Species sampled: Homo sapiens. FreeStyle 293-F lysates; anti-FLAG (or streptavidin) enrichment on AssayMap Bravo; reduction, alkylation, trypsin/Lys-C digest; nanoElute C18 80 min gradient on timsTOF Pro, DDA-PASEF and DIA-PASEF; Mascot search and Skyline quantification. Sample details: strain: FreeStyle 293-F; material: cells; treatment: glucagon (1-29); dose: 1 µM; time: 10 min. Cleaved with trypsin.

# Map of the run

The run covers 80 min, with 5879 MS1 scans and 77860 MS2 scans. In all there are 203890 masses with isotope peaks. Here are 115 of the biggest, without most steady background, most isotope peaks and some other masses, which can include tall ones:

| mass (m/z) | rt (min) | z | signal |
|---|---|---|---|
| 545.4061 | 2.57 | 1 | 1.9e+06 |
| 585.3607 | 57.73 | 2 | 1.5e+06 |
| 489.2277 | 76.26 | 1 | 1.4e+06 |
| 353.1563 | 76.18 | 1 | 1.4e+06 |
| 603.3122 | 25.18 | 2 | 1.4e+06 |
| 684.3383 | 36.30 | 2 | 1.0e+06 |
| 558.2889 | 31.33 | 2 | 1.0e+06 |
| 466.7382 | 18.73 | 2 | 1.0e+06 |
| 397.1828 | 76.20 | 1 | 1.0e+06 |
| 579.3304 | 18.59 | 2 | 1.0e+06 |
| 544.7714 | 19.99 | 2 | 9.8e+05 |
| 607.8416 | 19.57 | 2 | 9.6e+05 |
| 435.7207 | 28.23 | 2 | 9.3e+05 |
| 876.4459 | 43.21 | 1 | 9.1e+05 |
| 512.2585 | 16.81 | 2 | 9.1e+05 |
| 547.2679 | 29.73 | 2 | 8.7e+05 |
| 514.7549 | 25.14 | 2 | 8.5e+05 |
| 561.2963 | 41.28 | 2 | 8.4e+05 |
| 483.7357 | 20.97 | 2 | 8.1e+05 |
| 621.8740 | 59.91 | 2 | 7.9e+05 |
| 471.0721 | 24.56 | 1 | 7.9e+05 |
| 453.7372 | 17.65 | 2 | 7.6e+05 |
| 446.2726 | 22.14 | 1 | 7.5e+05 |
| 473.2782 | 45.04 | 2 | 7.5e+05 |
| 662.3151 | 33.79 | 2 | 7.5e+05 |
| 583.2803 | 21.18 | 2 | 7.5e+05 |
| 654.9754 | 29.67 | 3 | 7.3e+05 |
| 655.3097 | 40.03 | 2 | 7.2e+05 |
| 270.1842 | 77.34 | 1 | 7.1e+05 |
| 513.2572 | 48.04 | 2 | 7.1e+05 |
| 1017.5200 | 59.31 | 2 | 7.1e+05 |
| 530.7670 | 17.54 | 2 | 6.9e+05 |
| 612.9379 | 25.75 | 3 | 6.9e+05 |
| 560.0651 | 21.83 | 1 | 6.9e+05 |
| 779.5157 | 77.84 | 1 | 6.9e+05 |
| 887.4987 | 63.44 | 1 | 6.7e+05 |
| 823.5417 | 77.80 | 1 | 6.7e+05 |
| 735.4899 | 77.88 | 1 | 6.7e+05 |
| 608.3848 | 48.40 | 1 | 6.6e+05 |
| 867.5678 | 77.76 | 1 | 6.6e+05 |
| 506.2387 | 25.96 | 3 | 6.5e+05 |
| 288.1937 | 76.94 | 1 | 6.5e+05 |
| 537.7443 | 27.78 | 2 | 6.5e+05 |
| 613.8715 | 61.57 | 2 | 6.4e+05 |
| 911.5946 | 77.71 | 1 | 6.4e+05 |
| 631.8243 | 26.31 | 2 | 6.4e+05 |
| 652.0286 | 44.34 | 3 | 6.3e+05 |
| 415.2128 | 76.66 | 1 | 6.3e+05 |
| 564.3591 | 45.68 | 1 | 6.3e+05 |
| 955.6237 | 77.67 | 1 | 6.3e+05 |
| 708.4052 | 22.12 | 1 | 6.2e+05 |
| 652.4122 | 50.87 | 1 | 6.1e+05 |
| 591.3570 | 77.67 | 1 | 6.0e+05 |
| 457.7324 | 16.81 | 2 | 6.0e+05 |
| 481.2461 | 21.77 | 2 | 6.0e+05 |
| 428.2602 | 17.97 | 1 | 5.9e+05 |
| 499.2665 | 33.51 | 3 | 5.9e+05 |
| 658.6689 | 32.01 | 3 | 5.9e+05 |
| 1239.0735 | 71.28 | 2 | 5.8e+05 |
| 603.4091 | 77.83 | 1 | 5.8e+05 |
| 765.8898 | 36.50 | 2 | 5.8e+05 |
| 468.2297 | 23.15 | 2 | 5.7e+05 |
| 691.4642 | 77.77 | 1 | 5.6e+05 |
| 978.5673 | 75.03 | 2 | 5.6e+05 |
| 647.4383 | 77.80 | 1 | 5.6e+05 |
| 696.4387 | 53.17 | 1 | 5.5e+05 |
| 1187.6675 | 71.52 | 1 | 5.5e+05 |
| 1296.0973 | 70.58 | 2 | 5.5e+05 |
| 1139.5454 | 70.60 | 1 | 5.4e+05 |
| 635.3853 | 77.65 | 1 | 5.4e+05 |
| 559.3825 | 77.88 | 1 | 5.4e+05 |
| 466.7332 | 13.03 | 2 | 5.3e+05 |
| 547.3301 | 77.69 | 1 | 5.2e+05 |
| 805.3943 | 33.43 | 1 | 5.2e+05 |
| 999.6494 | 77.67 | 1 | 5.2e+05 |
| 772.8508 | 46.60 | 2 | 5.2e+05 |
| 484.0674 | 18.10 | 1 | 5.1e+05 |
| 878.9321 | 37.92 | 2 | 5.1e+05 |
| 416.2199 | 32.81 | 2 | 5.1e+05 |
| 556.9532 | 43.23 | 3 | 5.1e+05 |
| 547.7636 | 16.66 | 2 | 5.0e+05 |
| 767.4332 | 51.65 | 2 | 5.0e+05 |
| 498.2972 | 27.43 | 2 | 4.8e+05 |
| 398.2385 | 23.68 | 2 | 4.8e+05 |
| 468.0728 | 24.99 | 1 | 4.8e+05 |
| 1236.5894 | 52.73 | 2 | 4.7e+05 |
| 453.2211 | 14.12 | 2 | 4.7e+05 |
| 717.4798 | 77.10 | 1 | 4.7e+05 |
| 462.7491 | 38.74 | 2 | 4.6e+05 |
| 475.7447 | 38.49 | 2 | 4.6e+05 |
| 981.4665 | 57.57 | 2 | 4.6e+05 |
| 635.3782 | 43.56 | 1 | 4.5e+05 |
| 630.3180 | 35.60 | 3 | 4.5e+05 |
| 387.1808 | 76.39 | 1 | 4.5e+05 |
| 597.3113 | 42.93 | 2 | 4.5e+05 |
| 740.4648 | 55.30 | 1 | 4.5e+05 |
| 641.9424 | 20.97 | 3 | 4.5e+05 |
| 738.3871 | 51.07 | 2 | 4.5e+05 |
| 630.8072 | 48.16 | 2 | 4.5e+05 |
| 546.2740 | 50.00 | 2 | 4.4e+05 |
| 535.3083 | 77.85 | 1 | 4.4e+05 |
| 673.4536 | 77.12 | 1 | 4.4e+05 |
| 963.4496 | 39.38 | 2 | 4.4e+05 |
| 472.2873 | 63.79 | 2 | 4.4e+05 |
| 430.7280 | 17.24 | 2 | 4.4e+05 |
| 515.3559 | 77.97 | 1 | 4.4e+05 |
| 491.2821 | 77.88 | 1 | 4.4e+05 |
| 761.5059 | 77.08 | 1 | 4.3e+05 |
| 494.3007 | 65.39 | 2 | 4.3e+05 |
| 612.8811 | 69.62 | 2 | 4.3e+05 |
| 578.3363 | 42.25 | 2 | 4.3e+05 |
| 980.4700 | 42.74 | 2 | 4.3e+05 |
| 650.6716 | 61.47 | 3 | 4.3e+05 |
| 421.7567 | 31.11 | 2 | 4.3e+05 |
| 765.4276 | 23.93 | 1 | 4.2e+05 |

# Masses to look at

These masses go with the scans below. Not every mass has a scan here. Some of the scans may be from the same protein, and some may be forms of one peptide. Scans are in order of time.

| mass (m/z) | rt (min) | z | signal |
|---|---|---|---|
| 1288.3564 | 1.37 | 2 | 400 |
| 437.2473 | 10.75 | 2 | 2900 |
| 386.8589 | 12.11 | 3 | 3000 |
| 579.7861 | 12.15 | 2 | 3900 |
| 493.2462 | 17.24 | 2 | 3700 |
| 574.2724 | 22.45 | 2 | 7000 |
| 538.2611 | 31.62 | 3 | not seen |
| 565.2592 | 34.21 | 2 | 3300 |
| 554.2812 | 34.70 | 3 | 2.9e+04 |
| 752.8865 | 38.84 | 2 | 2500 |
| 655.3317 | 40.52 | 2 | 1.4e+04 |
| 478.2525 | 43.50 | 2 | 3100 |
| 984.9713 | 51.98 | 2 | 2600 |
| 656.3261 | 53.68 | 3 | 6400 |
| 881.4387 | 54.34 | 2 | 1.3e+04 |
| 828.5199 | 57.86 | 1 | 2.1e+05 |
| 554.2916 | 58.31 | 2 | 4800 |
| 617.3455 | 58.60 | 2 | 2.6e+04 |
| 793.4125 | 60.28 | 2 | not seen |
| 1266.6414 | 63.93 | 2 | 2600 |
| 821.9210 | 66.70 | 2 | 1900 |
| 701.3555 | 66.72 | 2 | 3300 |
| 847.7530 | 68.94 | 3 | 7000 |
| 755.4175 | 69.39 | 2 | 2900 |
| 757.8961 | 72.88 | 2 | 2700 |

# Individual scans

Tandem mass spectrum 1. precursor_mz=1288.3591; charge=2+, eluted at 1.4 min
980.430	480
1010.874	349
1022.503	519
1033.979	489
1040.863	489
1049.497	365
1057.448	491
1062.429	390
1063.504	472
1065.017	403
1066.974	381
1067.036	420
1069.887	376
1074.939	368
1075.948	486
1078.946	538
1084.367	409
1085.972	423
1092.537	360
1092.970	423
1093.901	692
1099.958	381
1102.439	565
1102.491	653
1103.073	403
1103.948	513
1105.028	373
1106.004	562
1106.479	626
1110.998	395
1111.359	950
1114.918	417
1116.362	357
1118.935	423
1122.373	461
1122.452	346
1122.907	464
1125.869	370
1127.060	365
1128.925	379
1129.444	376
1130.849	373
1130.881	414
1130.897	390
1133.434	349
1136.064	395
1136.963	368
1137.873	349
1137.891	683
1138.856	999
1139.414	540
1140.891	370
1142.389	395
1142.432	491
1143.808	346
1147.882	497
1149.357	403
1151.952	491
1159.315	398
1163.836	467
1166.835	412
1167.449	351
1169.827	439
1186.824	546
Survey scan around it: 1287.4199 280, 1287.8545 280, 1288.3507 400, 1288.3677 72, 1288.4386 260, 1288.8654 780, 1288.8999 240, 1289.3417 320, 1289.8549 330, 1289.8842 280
Ion assignments: nothing assigned
Interpretation: unidentified

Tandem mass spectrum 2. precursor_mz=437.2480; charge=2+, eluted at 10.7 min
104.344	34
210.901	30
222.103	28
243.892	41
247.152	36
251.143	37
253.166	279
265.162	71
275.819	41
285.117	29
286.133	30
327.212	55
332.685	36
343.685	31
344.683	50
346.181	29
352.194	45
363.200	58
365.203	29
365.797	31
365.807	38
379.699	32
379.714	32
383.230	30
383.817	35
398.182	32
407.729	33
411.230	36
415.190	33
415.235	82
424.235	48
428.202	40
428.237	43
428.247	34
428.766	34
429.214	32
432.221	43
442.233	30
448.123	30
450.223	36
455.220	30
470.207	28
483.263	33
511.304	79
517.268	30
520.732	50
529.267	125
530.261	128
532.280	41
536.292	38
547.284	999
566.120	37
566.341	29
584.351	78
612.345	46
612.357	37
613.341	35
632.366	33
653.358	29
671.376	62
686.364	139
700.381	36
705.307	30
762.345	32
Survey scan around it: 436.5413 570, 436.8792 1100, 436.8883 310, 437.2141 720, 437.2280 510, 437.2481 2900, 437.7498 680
Ion assignments: 547.284 y_5; 686.364 y_6-17; 530.261 y_5-17; 529.267 b_4; 415.235 y_4-17; 327.212 b_2; 424.235 b_3-18; 352.194 y_6^2; 428.247 p-18^2; 343.685 y_6-17^2; 442.233 b_3
Interpretation: [Carbamidomethyl]-LRDSLGR - favoured
Source protein: Complex I assembly factor ACAD9, mitochondrial (ACAD9, Q9H845), if the peptide is right

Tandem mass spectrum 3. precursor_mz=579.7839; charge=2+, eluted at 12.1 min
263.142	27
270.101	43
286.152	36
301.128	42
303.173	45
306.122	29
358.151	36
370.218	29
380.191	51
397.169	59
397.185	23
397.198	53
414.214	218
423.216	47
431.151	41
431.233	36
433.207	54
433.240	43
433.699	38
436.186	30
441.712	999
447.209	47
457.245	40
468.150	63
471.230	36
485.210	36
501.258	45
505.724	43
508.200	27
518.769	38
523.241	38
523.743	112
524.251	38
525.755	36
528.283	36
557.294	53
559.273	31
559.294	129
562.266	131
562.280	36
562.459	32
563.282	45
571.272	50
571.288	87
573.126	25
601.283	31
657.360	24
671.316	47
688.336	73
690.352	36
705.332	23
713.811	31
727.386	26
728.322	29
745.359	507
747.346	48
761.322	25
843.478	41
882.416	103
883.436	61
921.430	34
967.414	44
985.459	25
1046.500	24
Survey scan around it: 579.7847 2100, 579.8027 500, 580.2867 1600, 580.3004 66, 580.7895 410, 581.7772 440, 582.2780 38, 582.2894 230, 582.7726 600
Ion assignments: 441.712 y_8^2; 745.359 y_7; 414.214 b_3; 559.294 y_5; 882.416 y_8; 688.336 y_6; 433.207 y_8-17^2; 571.272 p-17^2; 671.316 y_6-17; 303.173 y_2; 967.414 b_9-17; 301.128 int YH; 523.241 y_9^2; 471.230 b_4; 286.152 y_2-17; 358.151 int YHG; 431.233 y_3; 728.322 b_7
Interpretation: LYHGEGAQQR - secure
Source protein: Exportin-1 (XPO1, O14980)

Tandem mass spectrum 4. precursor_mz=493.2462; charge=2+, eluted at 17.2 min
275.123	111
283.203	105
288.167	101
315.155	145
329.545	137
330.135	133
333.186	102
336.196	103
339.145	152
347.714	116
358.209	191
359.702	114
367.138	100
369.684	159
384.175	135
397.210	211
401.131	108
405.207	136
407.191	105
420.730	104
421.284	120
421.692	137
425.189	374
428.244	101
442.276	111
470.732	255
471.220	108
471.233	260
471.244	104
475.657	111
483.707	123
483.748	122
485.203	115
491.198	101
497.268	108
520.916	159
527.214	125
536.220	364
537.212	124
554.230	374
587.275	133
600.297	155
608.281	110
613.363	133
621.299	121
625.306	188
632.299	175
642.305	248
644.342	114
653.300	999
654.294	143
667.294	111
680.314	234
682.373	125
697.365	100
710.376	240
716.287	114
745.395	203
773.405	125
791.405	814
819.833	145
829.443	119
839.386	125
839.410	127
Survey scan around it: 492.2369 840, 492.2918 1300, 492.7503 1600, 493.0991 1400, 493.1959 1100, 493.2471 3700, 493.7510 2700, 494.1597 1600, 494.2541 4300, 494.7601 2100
Ion assignments: 653.300 b_6; 791.405 y_7; 554.230 b_5; 536.220 b_5-18; 625.306 a_6; 339.145 b_3; 773.405 y_7-18; 839.386 b_7; 537.212 b_5-17; 333.186 y_2
Interpretation: [Carbamidomethyl]-HGSSQVWK - outside chance
Source protein: Filaggrin-2 (FLG2, Q5D862), a common contaminant, if the peptide is right

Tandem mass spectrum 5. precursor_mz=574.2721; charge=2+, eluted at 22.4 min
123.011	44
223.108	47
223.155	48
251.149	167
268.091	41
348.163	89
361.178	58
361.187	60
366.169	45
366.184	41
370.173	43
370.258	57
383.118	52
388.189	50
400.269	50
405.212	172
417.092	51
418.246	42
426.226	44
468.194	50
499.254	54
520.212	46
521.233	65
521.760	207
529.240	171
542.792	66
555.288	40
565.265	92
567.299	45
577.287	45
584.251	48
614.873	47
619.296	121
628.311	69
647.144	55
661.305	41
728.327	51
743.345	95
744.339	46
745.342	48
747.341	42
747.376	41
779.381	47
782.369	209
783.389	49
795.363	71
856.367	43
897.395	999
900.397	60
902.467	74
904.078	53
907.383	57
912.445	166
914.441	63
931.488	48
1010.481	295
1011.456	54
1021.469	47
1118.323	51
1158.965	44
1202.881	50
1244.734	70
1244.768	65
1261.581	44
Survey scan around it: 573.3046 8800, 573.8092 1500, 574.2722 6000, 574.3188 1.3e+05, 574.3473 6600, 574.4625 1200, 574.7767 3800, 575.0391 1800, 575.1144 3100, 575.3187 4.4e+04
Ion assignments: 897.395 y_7; 1010.481 y_8; 782.369 y_6; 405.212 y_3; 529.240 b_4; 251.149 b_2; 619.296 y_5; 743.345 b_6; 565.265 p-18^2; 348.163 b_3-18; 628.311 b_5; 388.189 y_3-17; 223.155 a_2; 366.184 b_3
Interpretation: HLDYVDTER - secure
Source protein: Exportin-1 (XPO1, O14980)

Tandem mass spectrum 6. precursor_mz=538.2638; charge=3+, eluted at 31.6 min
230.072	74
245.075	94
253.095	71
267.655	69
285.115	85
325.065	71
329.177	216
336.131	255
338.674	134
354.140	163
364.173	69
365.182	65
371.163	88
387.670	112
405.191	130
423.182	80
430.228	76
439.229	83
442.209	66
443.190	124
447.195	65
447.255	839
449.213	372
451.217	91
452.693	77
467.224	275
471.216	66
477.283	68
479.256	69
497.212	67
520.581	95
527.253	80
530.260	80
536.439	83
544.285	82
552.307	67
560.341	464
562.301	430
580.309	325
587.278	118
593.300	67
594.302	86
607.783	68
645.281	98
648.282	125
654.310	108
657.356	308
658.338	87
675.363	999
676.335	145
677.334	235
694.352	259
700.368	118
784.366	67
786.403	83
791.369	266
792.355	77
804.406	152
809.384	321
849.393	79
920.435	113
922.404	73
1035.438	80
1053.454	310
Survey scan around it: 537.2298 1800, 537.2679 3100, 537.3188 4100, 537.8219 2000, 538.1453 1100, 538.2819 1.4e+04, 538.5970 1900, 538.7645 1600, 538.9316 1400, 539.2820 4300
Ion assignments: 675.363 y_6; 447.255 y_4; 560.341 y_5; 562.301 b_5-18; 449.213 b_4-18; 580.309 b_5; 809.384 b_7; 1053.454 b_9; 657.356 y_6-18; 467.224 b_4; 791.369 b_7-18; 694.352 b_6; 336.131 b_3-18; 677.334 b_6-17; 329.177 y_3-17; 354.140 b_3; 804.406 y_7; 676.335 b_6-18; 338.674 b_6-18^2; 405.191 b_7^2; 245.075 int DE; 451.217 y_8-18^2; 658.338 y_6-17; 439.229 a_4; 786.403 y_7-18; 1035.438 b_9-18; 792.355 b_7-17; 430.228 y_4-17
Interpretation: ESHLLNDEDLTQAK - secure
Source protein: Myosin phosphatase Rho-interacting protein (MPRIP, Q6WCQ1)

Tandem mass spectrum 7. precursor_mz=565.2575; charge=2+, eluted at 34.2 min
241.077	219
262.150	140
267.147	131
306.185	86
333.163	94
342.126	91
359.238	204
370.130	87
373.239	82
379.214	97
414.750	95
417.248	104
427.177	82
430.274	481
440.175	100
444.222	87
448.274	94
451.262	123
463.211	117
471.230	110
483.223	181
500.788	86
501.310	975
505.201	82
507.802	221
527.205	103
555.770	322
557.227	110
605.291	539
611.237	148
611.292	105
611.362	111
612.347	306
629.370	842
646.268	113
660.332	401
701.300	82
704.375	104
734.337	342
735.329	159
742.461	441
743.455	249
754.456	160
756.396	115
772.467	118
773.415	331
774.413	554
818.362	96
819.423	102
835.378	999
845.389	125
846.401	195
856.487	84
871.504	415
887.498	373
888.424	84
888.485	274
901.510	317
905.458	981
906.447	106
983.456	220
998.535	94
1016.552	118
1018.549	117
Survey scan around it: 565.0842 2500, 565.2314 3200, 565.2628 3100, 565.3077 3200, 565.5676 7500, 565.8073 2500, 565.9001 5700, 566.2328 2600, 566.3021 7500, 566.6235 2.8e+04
Ion assignments: 835.378 y_7; 605.291 y_5; 734.337 y_6; 483.223 y_8-17^2; 735.329 b_6-18; 262.150 y_2; 267.147 a_2; 818.362 y_7-17
Interpretation: FFTEEVDSR - secure
Source protein: Complex I assembly factor ACAD9, mitochondrial (ACAD9, Q9H845)
Another precursor seems to contribute: EEELQAALAR [z=2] - 359.238 y_3; 430.274 y_4; 629.370 y_6; 742.461 y_7; 871.504 y_8

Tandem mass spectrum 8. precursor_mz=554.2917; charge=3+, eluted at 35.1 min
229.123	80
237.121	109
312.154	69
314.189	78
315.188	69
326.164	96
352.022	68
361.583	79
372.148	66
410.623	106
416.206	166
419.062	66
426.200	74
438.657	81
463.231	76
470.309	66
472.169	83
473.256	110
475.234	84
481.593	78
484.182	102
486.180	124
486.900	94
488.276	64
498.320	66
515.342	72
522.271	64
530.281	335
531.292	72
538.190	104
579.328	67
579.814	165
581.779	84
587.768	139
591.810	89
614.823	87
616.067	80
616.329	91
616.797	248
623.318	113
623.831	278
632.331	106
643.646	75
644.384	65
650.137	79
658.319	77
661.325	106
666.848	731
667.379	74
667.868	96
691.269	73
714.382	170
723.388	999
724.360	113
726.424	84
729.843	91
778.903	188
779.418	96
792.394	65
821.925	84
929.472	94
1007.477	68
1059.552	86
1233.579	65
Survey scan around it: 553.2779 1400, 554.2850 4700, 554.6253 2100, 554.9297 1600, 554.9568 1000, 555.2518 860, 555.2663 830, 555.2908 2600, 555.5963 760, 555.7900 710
Ion assignments: 723.388 y_13^2; 666.848 y_12^2; 530.281 y_9^2; 778.903 y_14-17^2; 714.382 y_13-18^2; 579.814 y_10^2; 473.256 y_8^2; 614.823 y_11-17^2; 1059.552 y_9; 726.424 y_6-17; 314.189 y_2-17; 515.342 y_4; 312.154 b_3-17; 498.320 y_4-17; 644.384 y_5
Interpretation: SQISSVNSDVEALRR - secure
Source protein: Myosin phosphatase Rho-interacting protein (MPRIP, Q6WCQ1)

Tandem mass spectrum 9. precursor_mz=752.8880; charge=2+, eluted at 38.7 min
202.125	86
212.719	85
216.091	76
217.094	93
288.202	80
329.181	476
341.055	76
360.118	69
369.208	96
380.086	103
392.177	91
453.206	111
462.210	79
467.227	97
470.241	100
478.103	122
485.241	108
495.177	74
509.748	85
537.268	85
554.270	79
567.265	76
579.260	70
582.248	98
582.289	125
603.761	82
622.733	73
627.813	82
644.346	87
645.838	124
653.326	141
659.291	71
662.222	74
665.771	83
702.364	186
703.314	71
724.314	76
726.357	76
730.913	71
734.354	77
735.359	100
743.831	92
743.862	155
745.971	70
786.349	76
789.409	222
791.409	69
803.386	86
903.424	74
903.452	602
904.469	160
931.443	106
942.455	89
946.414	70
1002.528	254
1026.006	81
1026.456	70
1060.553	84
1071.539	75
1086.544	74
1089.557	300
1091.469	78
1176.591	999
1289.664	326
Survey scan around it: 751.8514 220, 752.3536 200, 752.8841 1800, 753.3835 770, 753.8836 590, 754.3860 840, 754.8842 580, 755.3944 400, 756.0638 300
Ion assignments: 1176.591 y_11; 903.452 y_8; 329.181 b_3; 1289.664 y_12; 1089.557 y_10; 1002.528 y_9; 789.409 y_7; 702.364 y_6; 485.241 b_5-18; 803.386 b_8; 288.202 y_2; 786.349 b_8-17; 1071.539 y_10-18
Interpretation: SQISSVNSDVEALR - secure
Source protein: Myosin phosphatase Rho-interacting protein (MPRIP, Q6WCQ1)

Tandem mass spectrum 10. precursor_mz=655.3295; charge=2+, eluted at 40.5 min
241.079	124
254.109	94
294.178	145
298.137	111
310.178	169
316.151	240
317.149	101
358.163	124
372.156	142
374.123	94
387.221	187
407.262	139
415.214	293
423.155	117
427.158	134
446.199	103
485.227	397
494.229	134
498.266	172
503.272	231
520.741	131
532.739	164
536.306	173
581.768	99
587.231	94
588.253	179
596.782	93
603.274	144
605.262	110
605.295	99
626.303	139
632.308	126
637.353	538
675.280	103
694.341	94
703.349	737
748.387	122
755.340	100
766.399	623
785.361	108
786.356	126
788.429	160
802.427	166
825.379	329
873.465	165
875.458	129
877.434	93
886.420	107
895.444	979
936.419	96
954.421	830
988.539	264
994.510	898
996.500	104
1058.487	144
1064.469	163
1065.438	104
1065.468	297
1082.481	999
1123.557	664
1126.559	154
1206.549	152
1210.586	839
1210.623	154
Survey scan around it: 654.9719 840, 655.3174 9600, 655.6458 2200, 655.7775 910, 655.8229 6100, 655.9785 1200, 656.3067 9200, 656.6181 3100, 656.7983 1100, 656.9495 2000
Ion assignments: 895.444 y_7; 994.510 y_8; 1210.586 y_10; 1123.557 y_9; 766.399 y_6; 637.353 y_5; 415.214 b_4; 316.151 b_3; 387.221 a_4; 536.306 y_4; 310.178 y_5-18^2; 294.178 y_2; 407.262 y_3; 358.163 int EVE; 748.387 y_6-18; 298.137 b_3-18; 596.782 y_10-18^2; 877.434 y_7-18
Interpretation: VSEVEETEIFK - secure
Source protein: Exportin-1 (XPO1, O14980)

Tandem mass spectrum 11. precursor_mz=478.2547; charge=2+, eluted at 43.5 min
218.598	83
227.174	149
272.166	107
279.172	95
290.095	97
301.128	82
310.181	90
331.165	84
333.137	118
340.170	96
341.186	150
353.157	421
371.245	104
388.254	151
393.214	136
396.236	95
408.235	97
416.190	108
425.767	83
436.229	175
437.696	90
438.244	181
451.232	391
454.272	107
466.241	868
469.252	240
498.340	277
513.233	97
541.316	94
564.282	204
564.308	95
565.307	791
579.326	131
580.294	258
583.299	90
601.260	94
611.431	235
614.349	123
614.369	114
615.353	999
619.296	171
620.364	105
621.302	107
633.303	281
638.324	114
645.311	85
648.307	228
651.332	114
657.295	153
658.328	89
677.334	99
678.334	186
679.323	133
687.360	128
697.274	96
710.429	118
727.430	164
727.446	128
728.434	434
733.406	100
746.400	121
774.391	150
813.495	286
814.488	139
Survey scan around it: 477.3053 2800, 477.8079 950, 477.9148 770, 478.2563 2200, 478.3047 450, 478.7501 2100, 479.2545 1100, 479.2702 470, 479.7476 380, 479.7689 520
Ion assignments: nothing assigned
Interpretation: no confident match

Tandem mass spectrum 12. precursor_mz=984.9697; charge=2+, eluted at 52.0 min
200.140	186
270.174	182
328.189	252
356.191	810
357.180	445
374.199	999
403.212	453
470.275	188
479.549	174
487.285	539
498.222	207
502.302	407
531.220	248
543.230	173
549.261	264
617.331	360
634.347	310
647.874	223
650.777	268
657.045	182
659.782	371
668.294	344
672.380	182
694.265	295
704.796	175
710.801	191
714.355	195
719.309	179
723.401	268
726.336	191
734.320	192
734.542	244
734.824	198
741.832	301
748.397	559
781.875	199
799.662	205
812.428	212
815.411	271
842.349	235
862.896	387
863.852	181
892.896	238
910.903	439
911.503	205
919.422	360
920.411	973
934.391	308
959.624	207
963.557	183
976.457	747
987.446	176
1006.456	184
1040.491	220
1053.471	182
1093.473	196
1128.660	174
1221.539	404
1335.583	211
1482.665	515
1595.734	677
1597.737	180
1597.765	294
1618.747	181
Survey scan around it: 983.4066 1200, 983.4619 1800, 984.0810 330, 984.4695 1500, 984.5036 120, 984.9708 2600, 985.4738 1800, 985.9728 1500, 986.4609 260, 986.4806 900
Ion assignments: 374.199 y_3; 356.191 y_3-18; 976.457 p-17^2; 1595.734 b_14; 748.397 y_6; 487.285 y_4; 1482.665 b_13; 357.180 y_3-17; 910.903 b_16-17^2; 1221.539 b_11; 659.782 b_12-17^2; 617.331 y_5-17; 919.422 b_16^2; 668.294 b_12^2; 634.347 y_5; 741.832 b_13^2; 549.261 b_5; 892.896 y_15^2; 1335.583 b_12; 1093.473 b_10
Interpretation: LAYSNGKDDEQNFIQNL - secure
Source protein: Exportin-1 (XPO1, O14980)

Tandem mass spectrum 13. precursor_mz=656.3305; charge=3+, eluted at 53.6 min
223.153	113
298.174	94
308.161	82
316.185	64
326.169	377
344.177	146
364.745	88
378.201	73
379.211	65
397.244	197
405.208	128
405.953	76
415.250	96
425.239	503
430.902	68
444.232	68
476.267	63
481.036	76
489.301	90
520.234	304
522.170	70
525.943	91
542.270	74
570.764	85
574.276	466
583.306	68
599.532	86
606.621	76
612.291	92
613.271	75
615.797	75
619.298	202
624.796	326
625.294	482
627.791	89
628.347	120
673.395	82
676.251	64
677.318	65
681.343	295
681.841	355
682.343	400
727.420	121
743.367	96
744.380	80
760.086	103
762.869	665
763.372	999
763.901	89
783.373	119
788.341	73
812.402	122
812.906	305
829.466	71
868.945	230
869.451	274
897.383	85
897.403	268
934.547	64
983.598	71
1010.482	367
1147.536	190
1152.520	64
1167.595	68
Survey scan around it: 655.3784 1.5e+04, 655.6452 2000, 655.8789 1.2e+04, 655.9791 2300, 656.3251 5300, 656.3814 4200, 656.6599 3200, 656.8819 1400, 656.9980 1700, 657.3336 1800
Relative to scan 5, the neutral mass is about 819.44 Da heavier. The peaks in common include that scan's y_3, y_5 and y_8.
Ion assignments: 763.372 y_12^2 13C; 762.869 y_12^2; 425.239 b_4-18; 625.294 y_10^2 13C; 574.276 y_9^2; 682.343 y_11^2 13C2; 326.169 b_3-18; 1010.482 y_8; 681.841 y_11^2 13C; 624.796 y_10^2; 520.234 y_4; 681.343 y_11^2; 869.451 y_14^2 13C; 868.945 y_14^2; 619.298 y_5; 1147.536 y_9; 344.177 b_3; 405.208 y_3; 812.402 y_13^2; 378.201 int YLT; 1167.595 b_10-18; 316.185 a_3
Interpretation: ETLVYLTHLDYVDTER - secure
Source protein: Exportin-1 (XPO1, O14980)

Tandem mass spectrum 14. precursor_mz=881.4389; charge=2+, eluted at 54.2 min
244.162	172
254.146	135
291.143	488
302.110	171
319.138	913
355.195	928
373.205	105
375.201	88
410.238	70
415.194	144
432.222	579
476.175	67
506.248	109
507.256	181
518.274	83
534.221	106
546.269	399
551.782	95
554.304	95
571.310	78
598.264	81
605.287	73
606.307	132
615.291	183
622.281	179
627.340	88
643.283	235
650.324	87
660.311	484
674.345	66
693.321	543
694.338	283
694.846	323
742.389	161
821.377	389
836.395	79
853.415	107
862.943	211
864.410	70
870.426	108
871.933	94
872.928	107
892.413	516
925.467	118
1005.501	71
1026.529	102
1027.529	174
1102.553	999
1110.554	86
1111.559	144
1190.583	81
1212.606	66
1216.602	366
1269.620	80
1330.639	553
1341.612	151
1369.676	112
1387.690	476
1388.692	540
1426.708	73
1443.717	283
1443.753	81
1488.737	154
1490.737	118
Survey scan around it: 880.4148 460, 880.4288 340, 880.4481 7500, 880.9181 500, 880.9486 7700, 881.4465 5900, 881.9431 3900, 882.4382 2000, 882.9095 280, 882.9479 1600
Ion assignments: 1330.639 b_10; 1216.602 b_9; 1488.737 y_11; 415.194 y_3-17; 650.324 b_5; 518.274 b_8-18^2
Interpretation: LC[Carbamidomethyl]FKTQKFYNQER - probable
Source protein: Isoform 3 of Solute carrier organic anion transporter family member 1C1 (SLCO1C1, Q9NYB5-3) (or a close relative)

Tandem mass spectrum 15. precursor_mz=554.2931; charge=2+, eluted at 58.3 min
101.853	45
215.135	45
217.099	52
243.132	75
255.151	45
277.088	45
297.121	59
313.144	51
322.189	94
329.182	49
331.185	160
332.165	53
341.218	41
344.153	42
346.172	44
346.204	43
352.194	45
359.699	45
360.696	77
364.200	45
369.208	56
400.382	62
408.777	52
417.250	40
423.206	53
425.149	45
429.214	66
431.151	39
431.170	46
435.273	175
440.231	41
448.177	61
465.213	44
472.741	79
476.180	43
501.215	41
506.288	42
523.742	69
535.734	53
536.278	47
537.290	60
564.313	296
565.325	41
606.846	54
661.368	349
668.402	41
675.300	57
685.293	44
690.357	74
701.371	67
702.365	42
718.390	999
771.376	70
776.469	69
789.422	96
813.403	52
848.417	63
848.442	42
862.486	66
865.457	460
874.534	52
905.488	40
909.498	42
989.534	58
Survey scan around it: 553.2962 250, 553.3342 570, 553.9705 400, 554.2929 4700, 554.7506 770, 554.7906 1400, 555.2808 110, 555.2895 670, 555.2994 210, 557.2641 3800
Ion assignments: 718.390 y_6; 865.457 y_7; 661.368 y_5; 564.313 y_4; 435.273 y_3; 331.185 y_5^2; 322.189 y_2; 243.132 b_2; 701.371 y_6-17; 429.214 b_4-18; 359.699 y_6^2; 848.442 y_7-17
Interpretation: ELFGPELFR - secure
Source protein: Replication factor C subunit 4 (RFC4, P35249)

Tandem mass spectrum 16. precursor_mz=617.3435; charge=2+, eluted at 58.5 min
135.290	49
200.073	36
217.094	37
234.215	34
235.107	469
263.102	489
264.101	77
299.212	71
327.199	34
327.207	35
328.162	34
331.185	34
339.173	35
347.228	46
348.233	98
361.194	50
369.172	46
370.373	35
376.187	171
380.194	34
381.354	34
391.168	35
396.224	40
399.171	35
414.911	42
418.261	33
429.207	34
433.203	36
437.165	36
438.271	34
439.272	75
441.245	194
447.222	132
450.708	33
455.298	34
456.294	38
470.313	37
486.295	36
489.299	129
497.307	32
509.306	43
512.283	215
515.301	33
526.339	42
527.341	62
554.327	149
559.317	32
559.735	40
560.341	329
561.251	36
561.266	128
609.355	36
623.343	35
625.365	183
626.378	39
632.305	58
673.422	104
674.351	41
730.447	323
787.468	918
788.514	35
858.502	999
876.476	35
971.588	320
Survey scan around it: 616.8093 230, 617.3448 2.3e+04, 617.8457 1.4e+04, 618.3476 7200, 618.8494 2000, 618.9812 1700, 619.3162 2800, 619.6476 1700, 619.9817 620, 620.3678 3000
Ion assignments: 858.502 y_10; 787.468 y_9; 263.102 b_2; 235.107 a_2; 560.341 y_6; 730.447 y_8; 971.588 y_11; 376.187 b_3; 447.222 b_4; 489.299 y_5; 561.266 b_6; 673.422 y_7; 347.228 y_3; 674.351 b_7; 486.295 y_11^2; 429.207 b_4-18; 418.261 y_4
Interpretation: DFLAGGIAAAISK - secure
Source protein: ADP/ATP translocase 3 (SLC25A6, P12236)

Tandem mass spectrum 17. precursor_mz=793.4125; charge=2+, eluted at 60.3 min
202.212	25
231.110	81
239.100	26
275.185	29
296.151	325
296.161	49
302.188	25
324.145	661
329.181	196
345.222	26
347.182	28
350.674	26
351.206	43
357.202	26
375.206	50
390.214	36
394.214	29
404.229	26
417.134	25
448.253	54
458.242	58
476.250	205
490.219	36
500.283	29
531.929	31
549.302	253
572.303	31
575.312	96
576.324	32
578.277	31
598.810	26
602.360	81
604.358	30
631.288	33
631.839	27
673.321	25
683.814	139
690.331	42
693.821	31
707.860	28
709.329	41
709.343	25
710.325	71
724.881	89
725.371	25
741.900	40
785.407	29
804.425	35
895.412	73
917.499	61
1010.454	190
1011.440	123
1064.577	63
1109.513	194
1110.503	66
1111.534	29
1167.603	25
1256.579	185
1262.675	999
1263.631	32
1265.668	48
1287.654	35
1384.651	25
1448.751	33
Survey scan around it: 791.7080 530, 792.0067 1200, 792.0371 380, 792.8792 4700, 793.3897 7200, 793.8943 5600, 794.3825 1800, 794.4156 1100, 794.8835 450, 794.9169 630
Ion assignments: 1262.675 y_12; 324.145 b_2; 296.151 a_2; 724.881 y_13^2; 602.360 y_6; 1064.577 y_10; 917.499 y_9; 390.214 y_4; 804.425 y_8; 1448.751 y_13; 631.839 y_12^2; 598.810 b_10^2
Interpretation: HWPTFISDIVGASR - secure
Source protein: Exportin-1 (XPO1, O14980)
Another precursor seems to contribute: SIQFVDWC[Carbamidomethyl]PTGFK [z=2] - 329.181 b_3; 476.250 b_4; 549.302 y_5; 895.412 y_7; 1109.513 y_9; 1256.579 y_10

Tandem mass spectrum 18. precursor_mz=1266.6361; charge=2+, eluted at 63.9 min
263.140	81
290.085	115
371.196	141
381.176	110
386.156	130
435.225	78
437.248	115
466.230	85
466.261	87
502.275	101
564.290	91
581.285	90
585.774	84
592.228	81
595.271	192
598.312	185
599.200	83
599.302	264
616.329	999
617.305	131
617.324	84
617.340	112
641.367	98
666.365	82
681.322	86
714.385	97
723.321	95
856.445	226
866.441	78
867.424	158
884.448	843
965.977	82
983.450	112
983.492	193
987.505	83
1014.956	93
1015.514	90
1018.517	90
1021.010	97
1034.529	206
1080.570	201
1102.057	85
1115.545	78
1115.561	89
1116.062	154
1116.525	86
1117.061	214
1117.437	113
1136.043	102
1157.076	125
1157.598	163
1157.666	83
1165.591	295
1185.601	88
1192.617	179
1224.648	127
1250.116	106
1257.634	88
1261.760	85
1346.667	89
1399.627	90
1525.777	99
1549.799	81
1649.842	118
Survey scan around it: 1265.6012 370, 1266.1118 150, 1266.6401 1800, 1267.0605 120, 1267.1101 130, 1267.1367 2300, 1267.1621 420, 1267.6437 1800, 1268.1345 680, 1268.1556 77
Ion assignments: 616.329 b_6; 884.448 b_9; 599.302 b_6-17; 1080.570 b_11; 983.492 y_8; 595.271 y_5; 598.312 b_6-18; 867.424 b_9-17; 371.196 b_4-18; 723.321 y_6; 1257.634 p-18^2; 466.230 y_4; 1549.799 b_15; 263.140 int YV; 866.441 b_9-18
Interpretation: ISTSLNPGNPVNNQIFLQEYVAN - probable
Source protein: Exportin-1 (XPO1, O14980)

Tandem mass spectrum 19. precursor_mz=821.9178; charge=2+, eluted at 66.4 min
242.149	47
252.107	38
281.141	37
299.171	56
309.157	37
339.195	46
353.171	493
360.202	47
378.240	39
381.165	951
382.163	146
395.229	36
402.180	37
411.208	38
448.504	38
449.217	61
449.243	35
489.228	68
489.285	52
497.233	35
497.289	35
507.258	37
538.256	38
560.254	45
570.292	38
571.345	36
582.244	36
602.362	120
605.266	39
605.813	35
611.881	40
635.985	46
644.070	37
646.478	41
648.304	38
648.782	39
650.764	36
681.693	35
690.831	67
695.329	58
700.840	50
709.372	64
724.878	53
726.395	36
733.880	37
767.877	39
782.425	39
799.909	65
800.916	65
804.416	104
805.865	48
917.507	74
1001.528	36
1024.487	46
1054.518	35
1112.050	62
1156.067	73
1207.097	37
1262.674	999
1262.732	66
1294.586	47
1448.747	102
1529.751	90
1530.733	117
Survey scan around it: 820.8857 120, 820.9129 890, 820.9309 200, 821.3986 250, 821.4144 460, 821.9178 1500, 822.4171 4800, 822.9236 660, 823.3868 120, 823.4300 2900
Ion assignments: 1262.674 y_12; 381.165 b_2; 353.171 a_2; 602.362 y_6; 804.416 y_8; 1448.747 y_13; 917.507 y_9; 724.878 y_13^2; 489.285 y_5
Interpretation: [Carbamidomethyl]-HWPTFISDIVGASR - outside chance; else H[Carbamidomethyl]WPTFISDIVGASR - outside chance
The site of the modification is ambiguous.
Source protein: Exportin-1 (XPO1, O14980), if the peptide is right

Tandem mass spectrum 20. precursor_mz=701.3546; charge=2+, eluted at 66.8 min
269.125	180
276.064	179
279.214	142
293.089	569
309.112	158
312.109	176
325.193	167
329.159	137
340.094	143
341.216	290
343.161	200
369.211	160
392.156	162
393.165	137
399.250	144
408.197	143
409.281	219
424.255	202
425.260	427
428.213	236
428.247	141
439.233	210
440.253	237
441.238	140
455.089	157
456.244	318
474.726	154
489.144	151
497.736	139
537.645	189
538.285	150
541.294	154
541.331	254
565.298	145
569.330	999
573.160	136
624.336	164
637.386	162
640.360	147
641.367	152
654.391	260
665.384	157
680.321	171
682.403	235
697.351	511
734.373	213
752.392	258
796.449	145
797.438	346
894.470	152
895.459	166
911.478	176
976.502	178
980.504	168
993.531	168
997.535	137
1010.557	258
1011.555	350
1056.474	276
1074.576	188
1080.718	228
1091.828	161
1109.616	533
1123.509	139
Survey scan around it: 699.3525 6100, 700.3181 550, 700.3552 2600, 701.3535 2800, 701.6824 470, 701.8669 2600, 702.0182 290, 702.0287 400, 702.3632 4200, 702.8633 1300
Ion assignments: 569.330 b_5; 293.089 y_2; 1109.616 b_10; 797.438 b_7; 456.244 b_4; 341.216 int INL; 1010.557 b_9; 541.331 a_5; 428.213 int DNVV; 682.403 b_6; 343.161 int DIN; 276.064 y_2-17; 911.478 b_8; 993.531 b_9-17; 392.156 y_3; 665.384 b_6-17; 894.470 b_8-17; 428.247 a_4
Interpretation: LDINLLDNVVNC[Carbamidomethyl] - secure
Source protein: Exportin-1 (XPO1, O14980)

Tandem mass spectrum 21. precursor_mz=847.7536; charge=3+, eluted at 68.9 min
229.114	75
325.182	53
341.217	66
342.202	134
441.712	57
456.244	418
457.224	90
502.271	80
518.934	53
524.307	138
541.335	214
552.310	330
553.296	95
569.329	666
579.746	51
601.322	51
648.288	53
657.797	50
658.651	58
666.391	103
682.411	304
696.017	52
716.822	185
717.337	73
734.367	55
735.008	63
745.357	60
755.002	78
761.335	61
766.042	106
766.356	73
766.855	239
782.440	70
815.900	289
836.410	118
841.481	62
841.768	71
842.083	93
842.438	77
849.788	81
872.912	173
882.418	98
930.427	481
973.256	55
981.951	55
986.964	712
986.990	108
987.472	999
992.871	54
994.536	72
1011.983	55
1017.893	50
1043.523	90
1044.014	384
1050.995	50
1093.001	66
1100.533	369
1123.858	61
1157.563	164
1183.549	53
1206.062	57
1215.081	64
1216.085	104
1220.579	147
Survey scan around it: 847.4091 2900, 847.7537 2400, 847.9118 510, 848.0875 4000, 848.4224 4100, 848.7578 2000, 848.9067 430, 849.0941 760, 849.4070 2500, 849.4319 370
Against scan 20, the neutral mass is about 1139.54 Da heavier. Shared peaks include that scan's b_4, b_5 and b_6.
Ion assignments: 987.472 y_17^2 13C; 986.964 y_17^2; 569.329 b_5; 930.427 y_16^2; 456.244 b_4; 1100.533 y_19^2; 552.310 b_5-17; 682.411 b_6; 815.900 y_14^2; 541.335 a_5; 716.822 y_12^2; 872.912 y_15^2; 342.202 b_3; 882.418 y_8; 842.083 p-17^3; 1043.523 y_18^2; 502.271 y_4; 229.114 b_2; 766.356 y_13^2; 341.217 int INL; 745.357 y_7; 1206.062 y_21-17^2; 441.712 y_8^2; 1011.983 b_18-17^2
Interpretation: LDINLLDNVVNC[Carbamidomethyl]LYHGEGAQQR - secure
Source protein: Exportin-1 (XPO1, O14980)

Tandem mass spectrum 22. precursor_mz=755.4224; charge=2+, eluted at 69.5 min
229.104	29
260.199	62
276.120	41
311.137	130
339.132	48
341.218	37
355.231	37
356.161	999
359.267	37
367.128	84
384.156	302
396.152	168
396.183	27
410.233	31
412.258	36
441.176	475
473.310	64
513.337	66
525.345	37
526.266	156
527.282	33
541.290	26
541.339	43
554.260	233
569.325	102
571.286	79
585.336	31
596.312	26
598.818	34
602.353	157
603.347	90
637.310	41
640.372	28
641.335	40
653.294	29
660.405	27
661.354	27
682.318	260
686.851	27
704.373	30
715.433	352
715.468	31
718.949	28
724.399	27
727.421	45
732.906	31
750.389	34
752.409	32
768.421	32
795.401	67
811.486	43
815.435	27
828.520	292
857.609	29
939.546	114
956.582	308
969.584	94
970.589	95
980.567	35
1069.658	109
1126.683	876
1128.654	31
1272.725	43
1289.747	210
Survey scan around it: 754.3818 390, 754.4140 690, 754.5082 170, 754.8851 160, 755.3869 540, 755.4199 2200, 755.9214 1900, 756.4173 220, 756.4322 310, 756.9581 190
Ion assignments: 356.161 a_2; 1126.683 y_10; 441.176 b_3; 715.433 y_6; 956.582 y_8; 384.156 b_2; 828.520 y_7; 682.318 b_5; 554.260 b_4; 1289.747 y_11; 602.353 y_5; 526.266 a_4; 939.546 y_8-17; 1069.658 y_9; 795.401 b_6; 473.310 y_4; 260.199 y_2; 811.486 y_7-17; 1272.725 y_11-17; 355.231 int LQI; 359.267 y_3; 412.258 int GLQI
Interpretation: [Carbamidomethyl]-YYGLQILENVIK - probable
Source protein: Exportin-1 (XPO1, O14980)

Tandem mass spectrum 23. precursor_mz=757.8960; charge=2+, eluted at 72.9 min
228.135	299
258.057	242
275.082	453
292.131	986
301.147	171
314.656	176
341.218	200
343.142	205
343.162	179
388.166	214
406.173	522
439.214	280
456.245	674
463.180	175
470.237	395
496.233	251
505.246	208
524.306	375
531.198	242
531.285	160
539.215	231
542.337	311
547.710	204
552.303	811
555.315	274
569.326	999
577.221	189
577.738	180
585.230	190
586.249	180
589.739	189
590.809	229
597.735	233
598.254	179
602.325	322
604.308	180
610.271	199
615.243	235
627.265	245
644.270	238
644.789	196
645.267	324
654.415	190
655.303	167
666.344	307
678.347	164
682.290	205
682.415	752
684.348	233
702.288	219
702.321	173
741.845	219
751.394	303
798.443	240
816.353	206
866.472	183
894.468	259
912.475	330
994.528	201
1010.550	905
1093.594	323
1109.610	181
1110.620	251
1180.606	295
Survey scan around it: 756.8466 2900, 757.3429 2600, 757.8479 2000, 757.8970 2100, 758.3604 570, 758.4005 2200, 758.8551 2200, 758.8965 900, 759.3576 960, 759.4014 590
Relative to scan 20, the neutral mass is about 113.08 Da heavier. Recurring here: that scan's b_4, b_5, b_6, b_9 and b_10. Shifted by that mass: that scan's y_2 to 406.173 (y_3 here), y_3 to 505.246 (y_4 here).
Ion assignments: 569.326 b_5; 292.131 y_2; 1010.550 b_9; 552.303 b_5-17; 682.415 b_6; 456.245 b_4; 406.173 y_3; 439.214 b_4-17; 894.468 b_8-17; 388.166 y_3-18; 505.246 y_4; 816.353 y_7-17; 341.218 int INL; 654.415 a_6; 1109.610 b_10; 604.308 y_5; 343.162 int DIN
Interpretation: LDINLLDNVVNC[Carbamidomethyl]L - secure
Source protein: Exportin-1 (XPO1, O14980)

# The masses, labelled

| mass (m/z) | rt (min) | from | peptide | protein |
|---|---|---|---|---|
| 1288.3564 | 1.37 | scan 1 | not assigned | - |
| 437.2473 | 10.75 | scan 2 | [Carbamidomethyl]-LRDSLGR (uncertain) | ACAD9, if the peptide is right |
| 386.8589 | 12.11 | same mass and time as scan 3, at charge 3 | LYHGEGAQQR | XPO1 |
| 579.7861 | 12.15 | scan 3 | LYHGEGAQQR | XPO1 |
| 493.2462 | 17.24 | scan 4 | [Carbamidomethyl]-HGSSQVWK (only a guess) | FLG2, a contaminant, if the peptide is right |
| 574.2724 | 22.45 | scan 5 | HLDYVDTER | XPO1 |
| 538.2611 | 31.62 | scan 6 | ESHLLNDEDLTQAK | MPRIP |
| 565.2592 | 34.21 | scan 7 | FFTEEVDSR | ACAD9 |
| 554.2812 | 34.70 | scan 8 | SQISSVNSDVEALRR | MPRIP |
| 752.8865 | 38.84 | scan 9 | SQISSVNSDVEALR | MPRIP |
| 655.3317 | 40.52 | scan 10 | VSEVEETEIFK | XPO1 |
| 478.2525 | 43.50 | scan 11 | not assigned | - |
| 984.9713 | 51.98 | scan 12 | LAYSNGKDDEQNFIQNL | XPO1 |
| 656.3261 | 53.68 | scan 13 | ETLVYLTHLDYVDTER | XPO1 |
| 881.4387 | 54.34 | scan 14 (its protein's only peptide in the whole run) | LC[Carbamidomethyl]FKTQKFYNQER | SLCO1C1 (or a close relative) (rests on one peptide) |
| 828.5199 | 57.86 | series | probably an ethoxylated polymer, one of a series 44.026 Da apart in neutral mass | - |
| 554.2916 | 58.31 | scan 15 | ELFGPELFR | RFC4 |
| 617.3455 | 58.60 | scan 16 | DFLAGGIAAAISK | SLC25A6 |
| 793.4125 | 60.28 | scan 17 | HWPTFISDIVGASR | XPO1 |
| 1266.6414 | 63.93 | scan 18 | ISTSLNPGNPVNNQIFLQEYVAN | XPO1 |
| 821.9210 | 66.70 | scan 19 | [Carbamidomethyl]-HWPTFISDIVGASR (only a guess) | XPO1, if the peptide is right |
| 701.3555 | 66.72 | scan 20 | LDINLLDNVVNC[Carbamidomethyl] | XPO1 |
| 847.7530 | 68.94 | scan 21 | LDINLLDNVVNC[Carbamidomethyl]LYHGEGAQQR | XPO1 |
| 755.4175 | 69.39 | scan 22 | [Carbamidomethyl]-YYGLQILENVIK | XPO1 |
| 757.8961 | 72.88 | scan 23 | LDINLLDNVVNC[Carbamidomethyl]L | XPO1 |

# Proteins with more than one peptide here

- Scans 3, 5, 10, 12, 13, 17, 18, 20, 21, 22 and 23: 11 peptides of Exportin-1 (XPO1, O14980). These scans cover residues 23-44, 77-88, 145-158, 306-322, 357-367, 459-474 and 958-980 of its 1071 residues. Scan 19 may belong here too.
- Scans 6, 8 and 9: 3 peptides of Myosin phosphatase Rho-interacting protein (MPRIP, Q6WCQ1). These scans cover residues 30-43 and 793-807 of its 1025 residues.